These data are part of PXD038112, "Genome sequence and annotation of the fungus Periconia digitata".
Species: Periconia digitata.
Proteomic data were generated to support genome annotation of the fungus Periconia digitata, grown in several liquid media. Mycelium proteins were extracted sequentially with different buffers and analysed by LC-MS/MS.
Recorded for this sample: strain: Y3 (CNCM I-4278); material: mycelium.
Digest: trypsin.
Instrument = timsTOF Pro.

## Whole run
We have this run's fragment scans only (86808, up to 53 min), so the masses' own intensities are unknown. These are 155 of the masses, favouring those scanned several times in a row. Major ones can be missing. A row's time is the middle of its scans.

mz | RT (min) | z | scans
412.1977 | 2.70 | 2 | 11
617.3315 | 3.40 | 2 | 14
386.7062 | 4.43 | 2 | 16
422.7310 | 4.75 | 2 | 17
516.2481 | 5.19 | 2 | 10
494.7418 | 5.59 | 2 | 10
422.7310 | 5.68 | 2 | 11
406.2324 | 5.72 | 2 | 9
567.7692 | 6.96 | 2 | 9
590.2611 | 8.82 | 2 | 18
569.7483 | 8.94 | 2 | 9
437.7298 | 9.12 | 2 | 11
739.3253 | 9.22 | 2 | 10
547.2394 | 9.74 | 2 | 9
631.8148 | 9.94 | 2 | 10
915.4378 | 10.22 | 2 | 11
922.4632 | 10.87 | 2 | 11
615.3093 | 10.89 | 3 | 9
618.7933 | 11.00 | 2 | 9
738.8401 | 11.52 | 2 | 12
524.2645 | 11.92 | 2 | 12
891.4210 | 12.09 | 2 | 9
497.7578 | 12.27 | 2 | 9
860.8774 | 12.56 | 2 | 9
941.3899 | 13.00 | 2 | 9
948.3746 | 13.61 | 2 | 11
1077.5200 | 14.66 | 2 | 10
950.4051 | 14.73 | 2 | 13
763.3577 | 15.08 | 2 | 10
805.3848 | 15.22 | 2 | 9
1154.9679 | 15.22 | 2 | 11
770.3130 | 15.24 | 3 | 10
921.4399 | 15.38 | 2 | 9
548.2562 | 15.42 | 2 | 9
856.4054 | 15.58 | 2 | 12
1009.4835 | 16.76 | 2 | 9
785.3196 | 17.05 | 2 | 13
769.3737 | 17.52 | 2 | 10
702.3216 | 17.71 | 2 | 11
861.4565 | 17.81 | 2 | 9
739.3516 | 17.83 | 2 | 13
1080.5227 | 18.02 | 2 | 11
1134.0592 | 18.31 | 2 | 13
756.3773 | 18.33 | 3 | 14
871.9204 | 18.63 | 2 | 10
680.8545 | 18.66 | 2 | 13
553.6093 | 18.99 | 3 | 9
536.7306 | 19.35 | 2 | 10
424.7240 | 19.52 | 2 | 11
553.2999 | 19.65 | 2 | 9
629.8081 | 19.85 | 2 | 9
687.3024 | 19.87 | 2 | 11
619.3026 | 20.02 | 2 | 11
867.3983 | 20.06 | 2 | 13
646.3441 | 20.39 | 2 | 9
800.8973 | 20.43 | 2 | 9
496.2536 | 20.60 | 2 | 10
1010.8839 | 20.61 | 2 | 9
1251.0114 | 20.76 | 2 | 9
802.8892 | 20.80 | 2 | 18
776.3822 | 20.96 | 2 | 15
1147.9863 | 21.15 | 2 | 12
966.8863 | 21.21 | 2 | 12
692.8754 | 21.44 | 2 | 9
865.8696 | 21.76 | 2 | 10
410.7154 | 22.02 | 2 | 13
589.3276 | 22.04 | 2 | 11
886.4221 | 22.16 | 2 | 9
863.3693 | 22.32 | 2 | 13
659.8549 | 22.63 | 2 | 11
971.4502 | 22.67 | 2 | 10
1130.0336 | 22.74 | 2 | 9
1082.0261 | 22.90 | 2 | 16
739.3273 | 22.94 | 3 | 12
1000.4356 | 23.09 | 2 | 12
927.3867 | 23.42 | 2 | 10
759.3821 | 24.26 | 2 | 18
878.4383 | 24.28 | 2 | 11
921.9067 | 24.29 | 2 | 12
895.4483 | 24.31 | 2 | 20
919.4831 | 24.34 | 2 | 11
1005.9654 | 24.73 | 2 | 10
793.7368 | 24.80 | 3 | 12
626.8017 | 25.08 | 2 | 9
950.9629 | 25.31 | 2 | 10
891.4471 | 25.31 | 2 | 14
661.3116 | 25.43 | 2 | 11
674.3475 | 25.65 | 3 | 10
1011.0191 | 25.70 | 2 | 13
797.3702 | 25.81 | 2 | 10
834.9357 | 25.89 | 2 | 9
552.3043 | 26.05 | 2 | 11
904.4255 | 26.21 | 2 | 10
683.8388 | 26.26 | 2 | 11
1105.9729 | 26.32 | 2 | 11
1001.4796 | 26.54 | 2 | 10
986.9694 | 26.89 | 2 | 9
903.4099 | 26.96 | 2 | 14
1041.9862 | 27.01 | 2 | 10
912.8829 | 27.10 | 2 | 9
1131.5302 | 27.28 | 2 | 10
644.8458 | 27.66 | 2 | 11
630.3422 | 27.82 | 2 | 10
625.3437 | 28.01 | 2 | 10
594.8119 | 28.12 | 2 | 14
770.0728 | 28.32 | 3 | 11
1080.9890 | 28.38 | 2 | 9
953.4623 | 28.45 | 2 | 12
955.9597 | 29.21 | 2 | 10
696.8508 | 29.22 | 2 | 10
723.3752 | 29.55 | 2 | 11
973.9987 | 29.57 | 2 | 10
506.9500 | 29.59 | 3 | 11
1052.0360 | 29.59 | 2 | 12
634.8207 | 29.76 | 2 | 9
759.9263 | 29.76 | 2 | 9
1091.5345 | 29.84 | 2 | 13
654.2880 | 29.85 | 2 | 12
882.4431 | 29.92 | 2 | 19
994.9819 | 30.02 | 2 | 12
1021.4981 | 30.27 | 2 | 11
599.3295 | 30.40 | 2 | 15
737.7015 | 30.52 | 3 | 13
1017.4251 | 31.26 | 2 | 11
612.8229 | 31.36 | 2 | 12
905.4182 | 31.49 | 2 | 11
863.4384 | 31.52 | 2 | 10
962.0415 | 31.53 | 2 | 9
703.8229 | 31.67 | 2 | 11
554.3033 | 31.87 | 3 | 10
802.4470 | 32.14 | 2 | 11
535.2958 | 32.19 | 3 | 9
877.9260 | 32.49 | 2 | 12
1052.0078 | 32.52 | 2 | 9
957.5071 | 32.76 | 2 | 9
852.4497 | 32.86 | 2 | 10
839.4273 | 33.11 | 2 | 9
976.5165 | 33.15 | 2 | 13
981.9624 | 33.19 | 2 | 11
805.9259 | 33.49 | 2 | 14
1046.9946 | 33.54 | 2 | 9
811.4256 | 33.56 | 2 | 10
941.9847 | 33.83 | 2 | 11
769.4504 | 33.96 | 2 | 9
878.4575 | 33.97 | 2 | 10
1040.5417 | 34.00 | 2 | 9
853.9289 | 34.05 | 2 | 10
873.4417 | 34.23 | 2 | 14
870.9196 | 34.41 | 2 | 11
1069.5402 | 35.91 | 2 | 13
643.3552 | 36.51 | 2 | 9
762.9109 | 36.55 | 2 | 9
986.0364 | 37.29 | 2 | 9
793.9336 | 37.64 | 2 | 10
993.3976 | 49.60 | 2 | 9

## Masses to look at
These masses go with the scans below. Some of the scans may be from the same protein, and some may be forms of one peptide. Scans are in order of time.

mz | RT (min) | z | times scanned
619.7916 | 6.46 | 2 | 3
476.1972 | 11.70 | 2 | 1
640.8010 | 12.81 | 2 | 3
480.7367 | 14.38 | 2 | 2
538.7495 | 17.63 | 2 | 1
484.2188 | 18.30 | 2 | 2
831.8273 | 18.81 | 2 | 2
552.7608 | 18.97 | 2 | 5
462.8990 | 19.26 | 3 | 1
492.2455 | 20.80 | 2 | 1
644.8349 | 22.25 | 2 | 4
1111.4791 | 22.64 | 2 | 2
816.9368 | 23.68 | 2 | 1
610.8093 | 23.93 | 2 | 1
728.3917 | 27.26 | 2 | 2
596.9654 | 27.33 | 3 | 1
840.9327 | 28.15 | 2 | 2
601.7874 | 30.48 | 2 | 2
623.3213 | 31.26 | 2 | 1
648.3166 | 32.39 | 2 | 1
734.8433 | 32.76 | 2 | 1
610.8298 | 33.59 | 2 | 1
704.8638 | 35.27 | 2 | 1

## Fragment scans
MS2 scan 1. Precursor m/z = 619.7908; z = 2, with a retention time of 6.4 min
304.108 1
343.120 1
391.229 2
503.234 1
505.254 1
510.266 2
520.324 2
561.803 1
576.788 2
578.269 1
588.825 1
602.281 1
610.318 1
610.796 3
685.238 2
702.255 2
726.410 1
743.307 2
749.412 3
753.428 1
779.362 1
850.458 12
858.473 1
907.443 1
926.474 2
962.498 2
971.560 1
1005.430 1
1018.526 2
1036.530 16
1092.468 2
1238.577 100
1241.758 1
Putative IDs:
- SDGETETKPFK: secure, 99%
Explained peaks: {"y3": 391.229, "prec-H2O^2+": 610.796, "b7-H2O": 702.255, "y6": 749.412, "y7": 850.458, "y9": 1036.530, "b10": 1092.468, "prec": 1238.577}

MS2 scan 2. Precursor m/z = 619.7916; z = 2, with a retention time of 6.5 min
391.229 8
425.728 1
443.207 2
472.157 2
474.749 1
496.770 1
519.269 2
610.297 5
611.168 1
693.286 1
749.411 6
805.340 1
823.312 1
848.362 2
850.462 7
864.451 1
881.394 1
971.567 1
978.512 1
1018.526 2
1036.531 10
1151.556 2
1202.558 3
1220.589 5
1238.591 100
Same precursor as scan 1 and at about the same time. Shared peaks include scan 1's y3, y6, y7 and y9.
Putative IDs:
- SDGETETKPFK: secure, 99%
Explained peaks: {"y3": 391.229, "y6": 749.411, "b8": 848.362, "y7": 850.462, "y9-H2O": 1018.526, "y9": 1036.531, "y10": 1151.556, "prec": 1238.591}

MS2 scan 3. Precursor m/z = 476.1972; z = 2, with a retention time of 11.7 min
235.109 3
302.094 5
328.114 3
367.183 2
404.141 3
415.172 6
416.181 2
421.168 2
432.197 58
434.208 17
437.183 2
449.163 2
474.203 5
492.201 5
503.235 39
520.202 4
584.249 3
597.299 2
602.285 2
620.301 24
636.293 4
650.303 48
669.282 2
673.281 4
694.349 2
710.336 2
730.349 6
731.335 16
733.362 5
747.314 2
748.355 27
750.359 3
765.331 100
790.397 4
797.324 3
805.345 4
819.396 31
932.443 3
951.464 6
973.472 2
Putative IDs:
- GEDFAPC[Carbamidomethyl]R: secure, 99%
Explained peaks: {"b3": 302.094, "y3-NH3": 415.172, "a4": 421.168, "y3": 432.197, "b4": 449.163, "a5": 492.201, "y4": 503.235, "b5": 520.202, "y5": 650.303, "y6-H2O": 747.314, "y6": 765.331}

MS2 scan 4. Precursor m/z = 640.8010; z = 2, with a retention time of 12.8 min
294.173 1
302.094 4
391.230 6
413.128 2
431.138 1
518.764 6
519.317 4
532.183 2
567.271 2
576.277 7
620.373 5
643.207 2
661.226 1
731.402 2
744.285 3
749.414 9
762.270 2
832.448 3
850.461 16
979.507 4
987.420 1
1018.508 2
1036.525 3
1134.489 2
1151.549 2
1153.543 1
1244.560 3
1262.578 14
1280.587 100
Relative to scan 2, this peptide measures about 42.02 Da heavier. Shared peaks include scan 2's y3, y6, y7, y9 and y10.
Putative IDs:
- [Acetyl]-SDGETETKPFK: secure, 99%
Explained peaks: {"b3": 302.094, "y3": 391.230, "b4-H2O": 413.128, "b4": 431.138, "y9^2+": 518.764, "b5": 532.183, "y10-H2O^2+": 567.271, "y10^2+": 576.277, "y5": 620.373, "b6": 661.226, "y6-H2O": 731.402, "y6": 749.414, "b7": 762.270, "y7-H2O": 832.448, "y7": 850.461, "y8": 979.507, "b9": 987.420, "y9-H2O": 1018.508, "y9": 1036.525, "b10": 1134.489, "y10": 1151.549, "prec": 1280.587}

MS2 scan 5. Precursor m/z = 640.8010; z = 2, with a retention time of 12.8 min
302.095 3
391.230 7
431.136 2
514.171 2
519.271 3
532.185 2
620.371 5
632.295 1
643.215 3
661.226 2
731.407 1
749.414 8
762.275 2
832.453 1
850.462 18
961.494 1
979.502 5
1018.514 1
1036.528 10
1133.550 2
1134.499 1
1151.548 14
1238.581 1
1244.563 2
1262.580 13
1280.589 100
Same precursor as scan 4 and at about the same time. Recurring here: that scan's b10, y3, y5, y6, y7, y8, y9 and y10.
Putative IDs:
- [Acetyl]-SDGETETKPFK: secure, 99%
Explained peaks: {"b3": 302.095, "y3": 391.230, "b4": 431.136, "b5-H2O": 514.171, "b5": 532.185, "y5": 620.371, "b6-H2O": 643.215, "b6": 661.226, "y6-H2O": 731.407, "y6": 749.414, "b7": 762.275, "y7-H2O": 832.453, "y7": 850.462, "y8-H2O": 961.494, "y8": 979.502, "y9-H2O": 1018.514, "y9": 1036.528, "y10-H2O": 1133.550, "b10": 1134.499, "y10": 1151.548, "prec": 1280.589}

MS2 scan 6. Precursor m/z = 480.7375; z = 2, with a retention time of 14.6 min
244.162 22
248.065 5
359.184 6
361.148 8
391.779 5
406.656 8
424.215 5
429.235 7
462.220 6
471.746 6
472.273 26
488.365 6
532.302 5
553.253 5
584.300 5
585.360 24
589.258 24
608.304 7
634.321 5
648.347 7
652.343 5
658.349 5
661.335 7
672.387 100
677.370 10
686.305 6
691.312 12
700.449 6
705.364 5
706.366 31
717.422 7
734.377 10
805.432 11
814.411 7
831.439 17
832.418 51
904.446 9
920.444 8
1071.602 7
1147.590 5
Putative IDs:
- GAC[Carbamidomethyl]SIIDPK: probable, 95%
Explained peaks: {"y2": 244.162, "y4": 472.273, "y5": 585.360, "y6": 672.387, "y7-H2O": 814.411, "y7": 832.418}

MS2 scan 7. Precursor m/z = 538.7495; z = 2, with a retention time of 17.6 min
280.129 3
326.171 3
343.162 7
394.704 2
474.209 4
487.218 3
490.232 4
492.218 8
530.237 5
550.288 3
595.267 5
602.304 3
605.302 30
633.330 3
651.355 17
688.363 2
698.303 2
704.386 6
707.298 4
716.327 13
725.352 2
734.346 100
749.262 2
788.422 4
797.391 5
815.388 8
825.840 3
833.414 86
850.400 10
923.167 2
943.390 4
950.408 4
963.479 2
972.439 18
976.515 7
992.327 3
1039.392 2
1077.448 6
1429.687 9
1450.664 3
Putative IDs:
- NEVELEGMR: secure, 99%
Explained peaks: {"b3": 343.162, "y4-H2O": 474.209, "y4": 492.218, "prec-NH3^2+": 530.237, "y5": 605.302, "y6-H2O": 716.327, "y6": 734.346, "y7-H2O": 815.388, "y7": 833.414}

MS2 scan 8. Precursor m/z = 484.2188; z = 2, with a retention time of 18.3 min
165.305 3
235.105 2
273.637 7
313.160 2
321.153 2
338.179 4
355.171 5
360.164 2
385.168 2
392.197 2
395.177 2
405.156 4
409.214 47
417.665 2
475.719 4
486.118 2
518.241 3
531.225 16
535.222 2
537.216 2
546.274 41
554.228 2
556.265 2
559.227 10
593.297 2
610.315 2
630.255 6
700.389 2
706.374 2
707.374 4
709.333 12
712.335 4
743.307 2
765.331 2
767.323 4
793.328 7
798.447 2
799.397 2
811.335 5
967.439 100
Putative IDs:
- [Gln->pyro-Glu]-QFYHAYR: probable, 90%
Explained peaks: {"int AY": 235.105, "y4^2+": 273.637, "y2-NH3": 321.153, "y2": 338.179, "y5^2+": 355.171, "y3-NH3": 392.197, "y3": 409.214, "int YHAY": 535.222, "y4": 546.274, "b4": 559.227, "b5": 630.255, "y5": 709.333, "a6": 765.331, "b6": 793.328, "prec": 967.439}

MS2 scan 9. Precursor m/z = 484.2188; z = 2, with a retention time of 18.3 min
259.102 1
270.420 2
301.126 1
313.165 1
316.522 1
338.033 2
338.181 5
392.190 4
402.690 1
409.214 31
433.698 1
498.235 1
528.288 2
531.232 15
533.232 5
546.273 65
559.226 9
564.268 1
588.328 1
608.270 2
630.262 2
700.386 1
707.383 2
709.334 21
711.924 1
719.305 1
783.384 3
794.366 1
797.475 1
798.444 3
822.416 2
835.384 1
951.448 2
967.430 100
Same precursor as scan 8 and at about the same time. Recurring here: that scan's b4, b5, y2, y3, y4 and y5.
Putative IDs:
- [Gln->pyro-Glu]-QFYHAYR: favoured, 80%
Explained peaks: {"b2": 259.102, "int YH": 301.126, "y2": 338.181, "y3-NH3": 392.190, "y3": 409.214, "a4": 531.232, "y4": 546.273, "b4": 559.226, "b5": 630.262, "y5": 709.334, "prec": 967.430}

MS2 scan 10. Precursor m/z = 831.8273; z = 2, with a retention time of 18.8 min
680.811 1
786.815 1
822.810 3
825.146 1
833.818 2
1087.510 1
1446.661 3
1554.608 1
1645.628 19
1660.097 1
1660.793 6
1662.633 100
Putative IDs: unidentified

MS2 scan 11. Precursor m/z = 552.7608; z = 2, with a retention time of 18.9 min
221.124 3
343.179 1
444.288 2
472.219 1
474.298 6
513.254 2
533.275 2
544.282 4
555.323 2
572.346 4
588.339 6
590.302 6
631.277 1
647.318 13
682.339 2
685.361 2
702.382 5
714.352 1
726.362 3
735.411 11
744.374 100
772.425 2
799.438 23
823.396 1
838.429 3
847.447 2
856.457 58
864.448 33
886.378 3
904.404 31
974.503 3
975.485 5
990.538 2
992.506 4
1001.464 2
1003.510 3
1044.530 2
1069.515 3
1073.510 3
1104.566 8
Putative IDs:
- SLC[Carbamidomethyl]PGGWTAR: secure, 99%
Explained peaks: {"y4": 533.275, "y5": 590.302, "y6": 647.318, "y7-H2O": 726.362, "y7": 744.374, "y8": 904.404}
Probable second peptide in the scan: TFGPNNSVLR, 2+, precursor 552.79. Ions: y4 474.298, y5 588.339, b6 631.277, y6 702.382, y7 799.438, y8 856.457

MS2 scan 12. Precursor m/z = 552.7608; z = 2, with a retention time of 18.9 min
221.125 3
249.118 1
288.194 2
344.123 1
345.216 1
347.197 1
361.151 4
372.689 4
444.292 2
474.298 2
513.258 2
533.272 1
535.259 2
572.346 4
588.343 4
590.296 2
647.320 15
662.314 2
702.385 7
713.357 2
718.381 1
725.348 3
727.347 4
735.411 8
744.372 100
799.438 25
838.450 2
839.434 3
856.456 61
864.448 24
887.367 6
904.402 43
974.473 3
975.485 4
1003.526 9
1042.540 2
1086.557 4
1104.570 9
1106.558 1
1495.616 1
The same precursor as scan 11 and at about the same time. Shared peaks include that scan's y5, y6, y7 and y8.
Putative IDs:
- SLC[Carbamidomethyl]PGGWTAR: secure, 99%
Explained peaks: {"y3": 347.197, "b3": 361.151, "y7^2+": 372.689, "y5": 590.296, "y6": 647.320, "y7-NH3": 727.347, "y7": 744.372, "y8-NH3": 887.367, "y8": 904.402}
Probable second peptide in the scan: TFGPNNSVLR, 2+, precursor 552.79. Ions: y4 474.298, y5 588.343, y6 702.385, y7 799.438, y8 856.456, y9 1003.526

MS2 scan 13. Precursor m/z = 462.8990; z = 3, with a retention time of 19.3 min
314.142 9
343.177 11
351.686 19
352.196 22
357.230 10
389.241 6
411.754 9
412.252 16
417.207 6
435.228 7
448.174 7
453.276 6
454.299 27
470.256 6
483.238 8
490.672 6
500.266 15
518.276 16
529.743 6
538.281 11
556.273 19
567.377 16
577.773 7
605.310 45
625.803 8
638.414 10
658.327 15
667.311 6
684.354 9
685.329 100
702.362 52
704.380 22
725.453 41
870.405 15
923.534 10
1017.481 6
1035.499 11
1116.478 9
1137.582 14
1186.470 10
Putative IDs:
- TLHFGEPSEIEK: secure, 99%
Explained peaks: {"y6-NH3^2+": 343.177, "y6^2+": 351.686, "b3": 352.196, "y3": 389.241, "y4-H2O": 500.266, "y4": 518.276, "b5-H2O": 538.281, "b10^2+": 556.273, "y10-H2O^2+": 577.773, "y5": 605.310, "b6-H2O": 667.311, "y6-H2O": 684.354, "b6": 685.329, "y6": 702.362, "y8-H2O": 870.405, "y9-H2O": 1017.481, "y9": 1035.499}

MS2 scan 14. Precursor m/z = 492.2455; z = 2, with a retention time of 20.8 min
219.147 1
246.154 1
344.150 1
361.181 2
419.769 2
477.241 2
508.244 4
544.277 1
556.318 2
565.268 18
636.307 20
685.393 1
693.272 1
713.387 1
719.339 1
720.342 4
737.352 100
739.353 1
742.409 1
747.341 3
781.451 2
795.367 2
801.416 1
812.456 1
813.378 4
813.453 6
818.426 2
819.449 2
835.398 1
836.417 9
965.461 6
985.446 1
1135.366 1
Putative IDs:
- FVTAGFDAR: secure, 99%
Explained peaks: {"a2": 219.147, "y2": 246.154, "y3-NH3": 344.150, "y3": 361.181, "y4": 508.244, "y5": 565.268, "y6": 636.307, "y7-H2O": 719.339, "y7": 737.352, "y8": 836.417}

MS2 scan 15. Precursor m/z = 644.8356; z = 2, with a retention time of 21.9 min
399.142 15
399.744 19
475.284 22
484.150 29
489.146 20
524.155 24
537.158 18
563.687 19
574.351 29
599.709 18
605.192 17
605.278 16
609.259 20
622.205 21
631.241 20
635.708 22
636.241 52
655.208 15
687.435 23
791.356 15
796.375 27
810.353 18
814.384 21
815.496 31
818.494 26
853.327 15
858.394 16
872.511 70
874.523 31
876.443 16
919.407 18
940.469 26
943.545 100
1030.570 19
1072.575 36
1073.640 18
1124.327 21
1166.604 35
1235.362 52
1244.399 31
Putative IDs:
- SEEAGQLVSGIAK: secure, 99%
Explained peaks: {"b4-H2O": 399.142, "y5": 475.284, "y6": 574.351, "y7": 687.435, "b8-H2O": 796.375, "b8": 814.384, "y8": 815.496, "y9": 872.511, "y10": 943.545}

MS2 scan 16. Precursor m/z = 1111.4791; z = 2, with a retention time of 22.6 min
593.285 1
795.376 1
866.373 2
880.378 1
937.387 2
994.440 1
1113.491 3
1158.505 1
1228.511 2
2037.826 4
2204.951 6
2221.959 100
Putative IDs:
- AIYLC[Carbamidomethyl]DSGGQYQDGTTDTTR: probable, 90%
Explained peaks: {"y5": 593.285, "y8": 866.373, "b8": 880.378, "b9": 937.387, "y9": 994.440, "b11": 1228.511, "y18": 2037.826, "prec": 2221.959}

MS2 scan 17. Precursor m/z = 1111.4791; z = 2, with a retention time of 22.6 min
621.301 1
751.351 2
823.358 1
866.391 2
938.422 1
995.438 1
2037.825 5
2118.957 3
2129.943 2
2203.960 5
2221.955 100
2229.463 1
Putative IDs:
- AIYLC[Carbamidomethyl]DSGGQYQDGTTDTTR: probable, 90%
Explained peaks: {"b5": 621.301, "y7": 751.351, "b7": 823.358, "y18": 2037.825, "prec": 2221.955}

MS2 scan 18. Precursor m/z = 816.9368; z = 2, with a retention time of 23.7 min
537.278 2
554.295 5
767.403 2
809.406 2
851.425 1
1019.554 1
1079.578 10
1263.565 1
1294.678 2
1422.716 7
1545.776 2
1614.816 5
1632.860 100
Putative IDs:
- PIQNTPVTLDGPGPAR: probable, 90%
Explained peaks: {"y6-NH3": 537.278, "b5": 554.295, "b10": 1079.578, "y13": 1294.678, "y14": 1422.716, "prec": 1632.860}

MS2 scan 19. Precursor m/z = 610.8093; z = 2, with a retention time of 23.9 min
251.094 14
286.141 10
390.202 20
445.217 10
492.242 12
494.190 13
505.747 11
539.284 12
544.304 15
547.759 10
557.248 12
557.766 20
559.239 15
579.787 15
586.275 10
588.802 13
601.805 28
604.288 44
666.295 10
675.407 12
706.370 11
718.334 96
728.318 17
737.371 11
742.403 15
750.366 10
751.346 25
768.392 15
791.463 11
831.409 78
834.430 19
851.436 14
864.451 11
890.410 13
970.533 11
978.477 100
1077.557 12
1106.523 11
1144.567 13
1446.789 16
Putative IDs: unidentified

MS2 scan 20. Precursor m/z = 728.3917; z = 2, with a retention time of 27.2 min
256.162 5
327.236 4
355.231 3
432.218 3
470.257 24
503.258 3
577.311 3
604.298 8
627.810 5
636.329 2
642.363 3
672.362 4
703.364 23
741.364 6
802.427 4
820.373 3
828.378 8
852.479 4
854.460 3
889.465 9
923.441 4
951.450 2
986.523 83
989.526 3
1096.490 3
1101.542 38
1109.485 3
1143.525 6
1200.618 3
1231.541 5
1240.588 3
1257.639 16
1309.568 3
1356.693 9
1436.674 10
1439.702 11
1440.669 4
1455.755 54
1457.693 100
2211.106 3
Putative IDs:
- VVGVDPSVVTAADAR: secure, 99%
Explained peaks: {"b3": 256.162, "a4": 327.236, "b4": 355.231, "y4": 432.218, "b5": 470.257, "y5": 503.258, "y6": 604.298, "b7-H2O": 636.329, "y7": 703.364, "y8": 802.427, "b9": 852.479, "y9": 889.465, "y10": 986.523, "y11": 1101.542, "y12": 1200.618, "y13-NH3": 1240.588, "y13": 1257.639, "y14": 1356.693}

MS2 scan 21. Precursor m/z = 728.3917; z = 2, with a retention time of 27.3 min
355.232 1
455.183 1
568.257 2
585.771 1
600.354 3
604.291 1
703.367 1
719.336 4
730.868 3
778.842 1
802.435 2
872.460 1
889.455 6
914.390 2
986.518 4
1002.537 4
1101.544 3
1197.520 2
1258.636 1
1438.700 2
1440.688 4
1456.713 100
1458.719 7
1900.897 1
Same precursor as scan 20 and at about the same time. The peaks in common include scan 20's b4, y7, y8, y10 and y11.
Putative IDs:
- VVGVDPSVVTAADAR: probable, 90%
Explained peaks: {"b4": 355.232, "y7": 703.367, "y8": 802.435, "y10": 986.518, "y11": 1101.544}

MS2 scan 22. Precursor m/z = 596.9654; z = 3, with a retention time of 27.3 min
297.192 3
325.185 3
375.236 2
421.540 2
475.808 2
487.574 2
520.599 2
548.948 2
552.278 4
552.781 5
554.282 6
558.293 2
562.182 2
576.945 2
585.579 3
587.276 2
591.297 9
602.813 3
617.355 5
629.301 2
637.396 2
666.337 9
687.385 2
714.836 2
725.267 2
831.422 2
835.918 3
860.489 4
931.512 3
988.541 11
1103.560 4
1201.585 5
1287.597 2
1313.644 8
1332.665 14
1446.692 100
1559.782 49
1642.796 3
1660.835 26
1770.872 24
Putative IDs:
- GATLDEVDGADKLESIR: secure, 99%
Explained peaks: {"b4-H2O": 325.185, "y3": 375.236, "y14^3+": 520.599, "y10^2+": 552.278, "y10^2+ M+1": 552.781, "y15^3+": 554.282, "b6": 587.276, "prec-NH3^3+": 591.297, "y5": 617.355, "y12^2+": 666.337, "y13-H2O^2+": 714.836, "y7": 860.489, "y8": 931.512, "y9": 988.541, "y10": 1103.560, "y12-H2O": 1313.644, "y13": 1446.692, "y14": 1559.782, "y15-H2O": 1642.796, "y15": 1660.835}

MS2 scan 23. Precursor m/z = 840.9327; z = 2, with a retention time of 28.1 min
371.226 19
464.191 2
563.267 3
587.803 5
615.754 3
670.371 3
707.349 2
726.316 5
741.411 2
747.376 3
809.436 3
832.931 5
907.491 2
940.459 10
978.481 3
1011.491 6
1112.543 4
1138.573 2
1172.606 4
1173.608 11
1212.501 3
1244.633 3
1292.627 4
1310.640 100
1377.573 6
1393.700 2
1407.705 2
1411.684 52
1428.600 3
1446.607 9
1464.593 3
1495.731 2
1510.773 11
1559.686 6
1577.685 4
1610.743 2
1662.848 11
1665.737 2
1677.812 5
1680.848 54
Putative IDs:
- AVVTPTTATLYVDDSK: secure, 99%
Explained peaks: {"b4": 371.226, "y4": 464.191, "y5": 563.267, "b7": 670.371, "y6": 726.316, "b8": 741.411, "y14-NH3^2+": 747.376, "y8": 940.459, "y9": 1011.491, "y10": 1112.543, "y12-H2O": 1292.627, "y12": 1310.640, "y13-H2O": 1393.700, "y13": 1411.684, "y14": 1510.773, "prec": 1680.848}

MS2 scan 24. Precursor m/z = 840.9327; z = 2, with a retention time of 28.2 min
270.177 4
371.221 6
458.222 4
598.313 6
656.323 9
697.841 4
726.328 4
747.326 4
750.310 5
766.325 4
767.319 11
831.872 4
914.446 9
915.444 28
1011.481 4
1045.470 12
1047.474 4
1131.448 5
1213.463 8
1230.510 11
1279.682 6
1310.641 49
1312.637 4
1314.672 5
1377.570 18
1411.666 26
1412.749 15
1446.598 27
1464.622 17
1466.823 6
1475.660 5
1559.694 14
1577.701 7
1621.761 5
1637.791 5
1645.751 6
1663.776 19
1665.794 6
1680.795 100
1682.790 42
Putative IDs:
- AVVTPTTATLYVDDSK: uncertain, 45%
Explained peaks: {"b3": 270.177, "y13-NH3^2+": 697.841, "y6": 726.328, "y9": 1011.481, "y12": 1310.641, "b13-H2O": 1314.672}

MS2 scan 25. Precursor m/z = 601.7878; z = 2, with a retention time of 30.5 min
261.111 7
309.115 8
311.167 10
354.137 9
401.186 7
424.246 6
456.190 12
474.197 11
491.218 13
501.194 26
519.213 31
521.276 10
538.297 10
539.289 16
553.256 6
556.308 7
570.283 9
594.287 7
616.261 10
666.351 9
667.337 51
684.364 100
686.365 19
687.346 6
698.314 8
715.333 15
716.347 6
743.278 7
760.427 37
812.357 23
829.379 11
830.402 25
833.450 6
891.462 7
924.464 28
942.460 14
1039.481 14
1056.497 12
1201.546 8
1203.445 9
Putative IDs:
- EAGNFPVNLNQ: secure, 99%
Explained peaks: {"int PVN": 311.167, "b4-H2O": 354.137, "a5": 491.218, "b5": 519.213, "y5-NH3": 570.283, "b6": 616.261, "y6-NH3": 667.337, "y6": 684.364, "b7-NH3": 698.314, "b7": 715.333, "b8-NH3": 812.357, "b8": 829.379, "b9": 942.460, "b10-NH3": 1039.481, "b10": 1056.497}

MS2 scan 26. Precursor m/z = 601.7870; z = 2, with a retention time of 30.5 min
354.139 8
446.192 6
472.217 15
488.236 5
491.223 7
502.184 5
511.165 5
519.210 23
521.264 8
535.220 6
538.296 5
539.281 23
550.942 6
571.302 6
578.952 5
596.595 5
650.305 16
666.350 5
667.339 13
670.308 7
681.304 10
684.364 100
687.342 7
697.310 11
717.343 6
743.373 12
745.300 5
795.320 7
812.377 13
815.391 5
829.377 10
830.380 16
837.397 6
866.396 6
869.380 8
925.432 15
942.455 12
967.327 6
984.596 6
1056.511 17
Same precursor as scan 25 and at about the same time. Recurring here: that scan's b5, b8, b9, b10 and y6.
Putative IDs:
- EAGNFPVNLNQ: probable, 90%
Explained peaks: {"b4-H2O": 354.139, "y4": 488.236, "a5": 491.223, "b5-NH3": 502.184, "b5": 519.210, "int PVNLN": 538.296, "y6-NH3": 667.339, "y6": 684.364, "b8": 829.377, "b9-NH3": 925.432, "b9": 942.455, "b10": 1056.511}

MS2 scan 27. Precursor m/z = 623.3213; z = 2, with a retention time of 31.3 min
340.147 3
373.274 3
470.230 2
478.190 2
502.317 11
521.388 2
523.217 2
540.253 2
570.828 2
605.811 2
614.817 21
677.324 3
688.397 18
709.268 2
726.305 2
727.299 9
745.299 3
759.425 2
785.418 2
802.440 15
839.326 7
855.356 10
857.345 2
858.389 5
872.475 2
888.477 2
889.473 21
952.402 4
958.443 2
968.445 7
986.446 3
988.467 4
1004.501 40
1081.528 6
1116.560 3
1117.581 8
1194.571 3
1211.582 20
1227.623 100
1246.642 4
Putative IDs:
- QLDSNWELLK: secure, 99%
Explained peaks: {"b3-NH3": 340.147, "y3": 373.274, "y4": 502.317, "prec-NH3^2+": 614.817, "y5": 688.397, "b6-H2O": 726.305, "b6-NH3": 727.299, "y6-NH3": 785.418, "y6": 802.440, "b7-H2O": 855.356, "y7": 889.473, "b8-H2O": 968.445, "b8": 986.446, "y8": 1004.501, "b9-H2O": 1081.528, "y9": 1117.581}

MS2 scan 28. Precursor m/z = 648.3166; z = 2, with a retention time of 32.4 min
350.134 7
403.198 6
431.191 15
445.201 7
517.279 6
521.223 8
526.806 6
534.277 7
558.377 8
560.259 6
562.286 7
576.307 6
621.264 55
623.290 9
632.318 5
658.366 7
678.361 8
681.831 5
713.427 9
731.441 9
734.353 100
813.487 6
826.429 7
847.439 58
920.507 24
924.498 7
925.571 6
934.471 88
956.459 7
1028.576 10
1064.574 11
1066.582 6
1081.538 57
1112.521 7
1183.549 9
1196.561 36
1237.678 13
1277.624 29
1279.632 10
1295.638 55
Putative IDs:
- VDFSLLTEDEK: secure, 99%
Explained peaks: {"int DFS": 350.134, "b4-H2O": 431.191, "b5": 562.286, "y6": 734.353, "y7": 847.439, "y8": 934.471, "y9": 1081.538, "y10": 1196.561, "prec": 1295.638}

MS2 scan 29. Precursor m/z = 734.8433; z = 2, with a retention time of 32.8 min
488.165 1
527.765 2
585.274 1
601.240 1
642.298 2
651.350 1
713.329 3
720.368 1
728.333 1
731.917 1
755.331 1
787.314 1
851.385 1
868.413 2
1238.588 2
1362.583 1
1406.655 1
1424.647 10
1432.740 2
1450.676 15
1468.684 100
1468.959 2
Putative IDs:
- DDQELIVDFC[Carbamidomethyl]SK: probable, 85%
Explained peaks: {"b5": 601.240, "y6": 755.331, "y7-NH3": 851.385, "y7": 868.413, "y10": 1238.588}

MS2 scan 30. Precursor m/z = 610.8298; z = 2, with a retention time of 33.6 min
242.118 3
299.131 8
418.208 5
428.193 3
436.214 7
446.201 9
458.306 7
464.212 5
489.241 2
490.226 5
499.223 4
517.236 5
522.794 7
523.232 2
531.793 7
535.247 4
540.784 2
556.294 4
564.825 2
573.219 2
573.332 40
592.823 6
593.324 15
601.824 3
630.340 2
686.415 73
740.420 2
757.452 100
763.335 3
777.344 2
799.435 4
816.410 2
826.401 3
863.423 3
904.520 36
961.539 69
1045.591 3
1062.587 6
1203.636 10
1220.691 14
Putative IDs:
- GTTGFALDVLAR: secure, 99%
Explained peaks: {"b4-H2O": 299.131, "a5": 436.214, "b5-H2O": 446.201, "y4": 458.306, "b5": 464.212, "b6-H2O": 517.236, "y10-H2O^2+": 522.794, "y10^2+": 531.793, "b6": 535.247, "y5": 573.332, "prec-H2O^2+": 601.824, "y6": 686.415, "y7-NH3": 740.420, "y7": 757.452, "y8": 904.520, "y9": 961.539, "y10": 1062.587}

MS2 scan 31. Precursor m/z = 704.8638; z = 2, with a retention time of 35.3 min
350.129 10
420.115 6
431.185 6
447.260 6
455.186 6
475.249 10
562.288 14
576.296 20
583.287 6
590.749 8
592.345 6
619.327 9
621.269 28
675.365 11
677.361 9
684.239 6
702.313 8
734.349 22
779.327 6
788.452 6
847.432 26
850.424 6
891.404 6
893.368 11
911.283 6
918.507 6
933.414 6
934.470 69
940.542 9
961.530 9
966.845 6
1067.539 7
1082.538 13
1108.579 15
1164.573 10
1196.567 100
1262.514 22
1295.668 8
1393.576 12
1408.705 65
Compared with scan 28, the neutral mass is about 113.09 Da heavier. The peaks in common include scan 28's y6, y7, y8 and y10. Shifted by that mass: that scan's b5 to 675.365 (b6 here).
Putative IDs:
- LVDFSLLTEDEK: probable, 90%
Explained peaks: {"a4": 447.260, "b4": 475.249, "b5": 562.288, "y5": 621.269, "b6": 675.365, "y6": 734.349, "b7": 788.452, "y7": 847.432, "y8": 934.470, "y10": 1196.567, "prec": 1408.705}

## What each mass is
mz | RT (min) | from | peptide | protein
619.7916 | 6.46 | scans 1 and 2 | SDGETETKPFK | Cytochrome c oxidase subunit (A0A9W4XPR9)
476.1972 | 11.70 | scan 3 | GEDFAPC[Carbamidomethyl]R | Cytochrome c oxidase subunit (A0A9W4XPR9)
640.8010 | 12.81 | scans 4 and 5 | [Acetyl]-SDGETETKPFK | Cytochrome c oxidase subunit (A0A9W4XPR9)
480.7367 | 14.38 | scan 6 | GAC[Carbamidomethyl]SIIDPK | Probable Xaa-Pro aminopeptidase P (A0A9W4UBJ9)
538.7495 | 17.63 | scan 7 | NEVELEGMR | Probable Xaa-Pro aminopeptidase P (A0A9W4UBJ9)
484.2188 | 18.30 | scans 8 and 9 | [Gln->pyro-Glu]-QFYHAYR | Cytochrome c oxidase subunit (A0A9W4XPR9)
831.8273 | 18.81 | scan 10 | no label | -
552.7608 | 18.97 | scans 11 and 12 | SLC[Carbamidomethyl]PGGWTAR | Cytochrome c oxidase subunit (A0A9W4XPR9)
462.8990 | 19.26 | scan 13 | TLHFGEPSEIEK | Probable Xaa-Pro aminopeptidase P (A0A9W4UBJ9)
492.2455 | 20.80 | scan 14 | FVTAGFDAR | Cytochrome c oxidase subunit (A0A9W4XPR9)
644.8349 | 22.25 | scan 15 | SEEAGQLVSGIAK | Nuclear envelope protein (A0A9W4XRQ0)
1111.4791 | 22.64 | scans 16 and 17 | AIYLC[Carbamidomethyl]DSGGQYQDGTTDTTR | Probable Xaa-Pro aminopeptidase P (A0A9W4UBJ9)
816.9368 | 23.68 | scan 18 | PIQNTPVTLDGPGPAR | Nuclear envelope protein (A0A9W4XRQ0)
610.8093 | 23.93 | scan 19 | no label | -
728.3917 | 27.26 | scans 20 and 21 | VVGVDPSVVTAADAR | Probable Xaa-Pro aminopeptidase P (A0A9W4UBJ9)
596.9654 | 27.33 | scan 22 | GATLDEVDGADKLESIR | Probable Xaa-Pro aminopeptidase P (A0A9W4UBJ9)
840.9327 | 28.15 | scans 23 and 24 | AVVTPTTATLYVDDSK | Probable Xaa-Pro aminopeptidase P (A0A9W4UBJ9)
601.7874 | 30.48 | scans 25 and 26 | EAGNFPVNLNQ | Cytochrome c oxidase subunit (A0A9W4XPR9)
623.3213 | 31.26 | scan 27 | QLDSNWELLK | Probable Xaa-Pro aminopeptidase P (A0A9W4UBJ9)
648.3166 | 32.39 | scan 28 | VDFSLLTEDEK | Probable Xaa-Pro aminopeptidase P (A0A9W4UBJ9)
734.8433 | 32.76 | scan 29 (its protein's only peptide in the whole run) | DDQELIVDFC[Carbamidomethyl]SK | NACHT domain-containing protein (A0A9W4U6D1) (rests on one peptide)
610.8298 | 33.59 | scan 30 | GTTGFALDVLAR | Probable Xaa-Pro aminopeptidase P (A0A9W4UBJ9)
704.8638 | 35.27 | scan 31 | LVDFSLLTEDEK | Probable Xaa-Pro aminopeptidase P (A0A9W4UBJ9)

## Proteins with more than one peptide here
- Scans 1, 2, 3, 4, 5, 8, 11, 12, 14, 25 and 26: 6 peptides of Cytochrome c oxidase subunit (PDIGIT_LOCUS12315, A0A9W4XPR9). These scans cover residues 2-21, 46-70 and 76-86 of its 86 residues. Scan 9 may belong here too.
- Scans 6, 7, 13, 16, 17, 20, 21, 22, 23, 27, 28, 30 and 31: 11 peptides of Probable Xaa-Pro aminopeptidase P (PDIGIT_LOCUS6331, A0A9W4UBJ9). These scans cover residues 118-127, 149-163, 260-275, 355-363, 388-404, 435-475, 496-507 and 606-617 of its 652 residues. Scan 24 may belong here too.
- Scans 15 and 18: 2 peptides of Nuclear envelope protein (PDIGIT_LOCUS11337, A0A9W4XRQ0). These scans cover residues 406-421 and 424-436 of its 635 residues.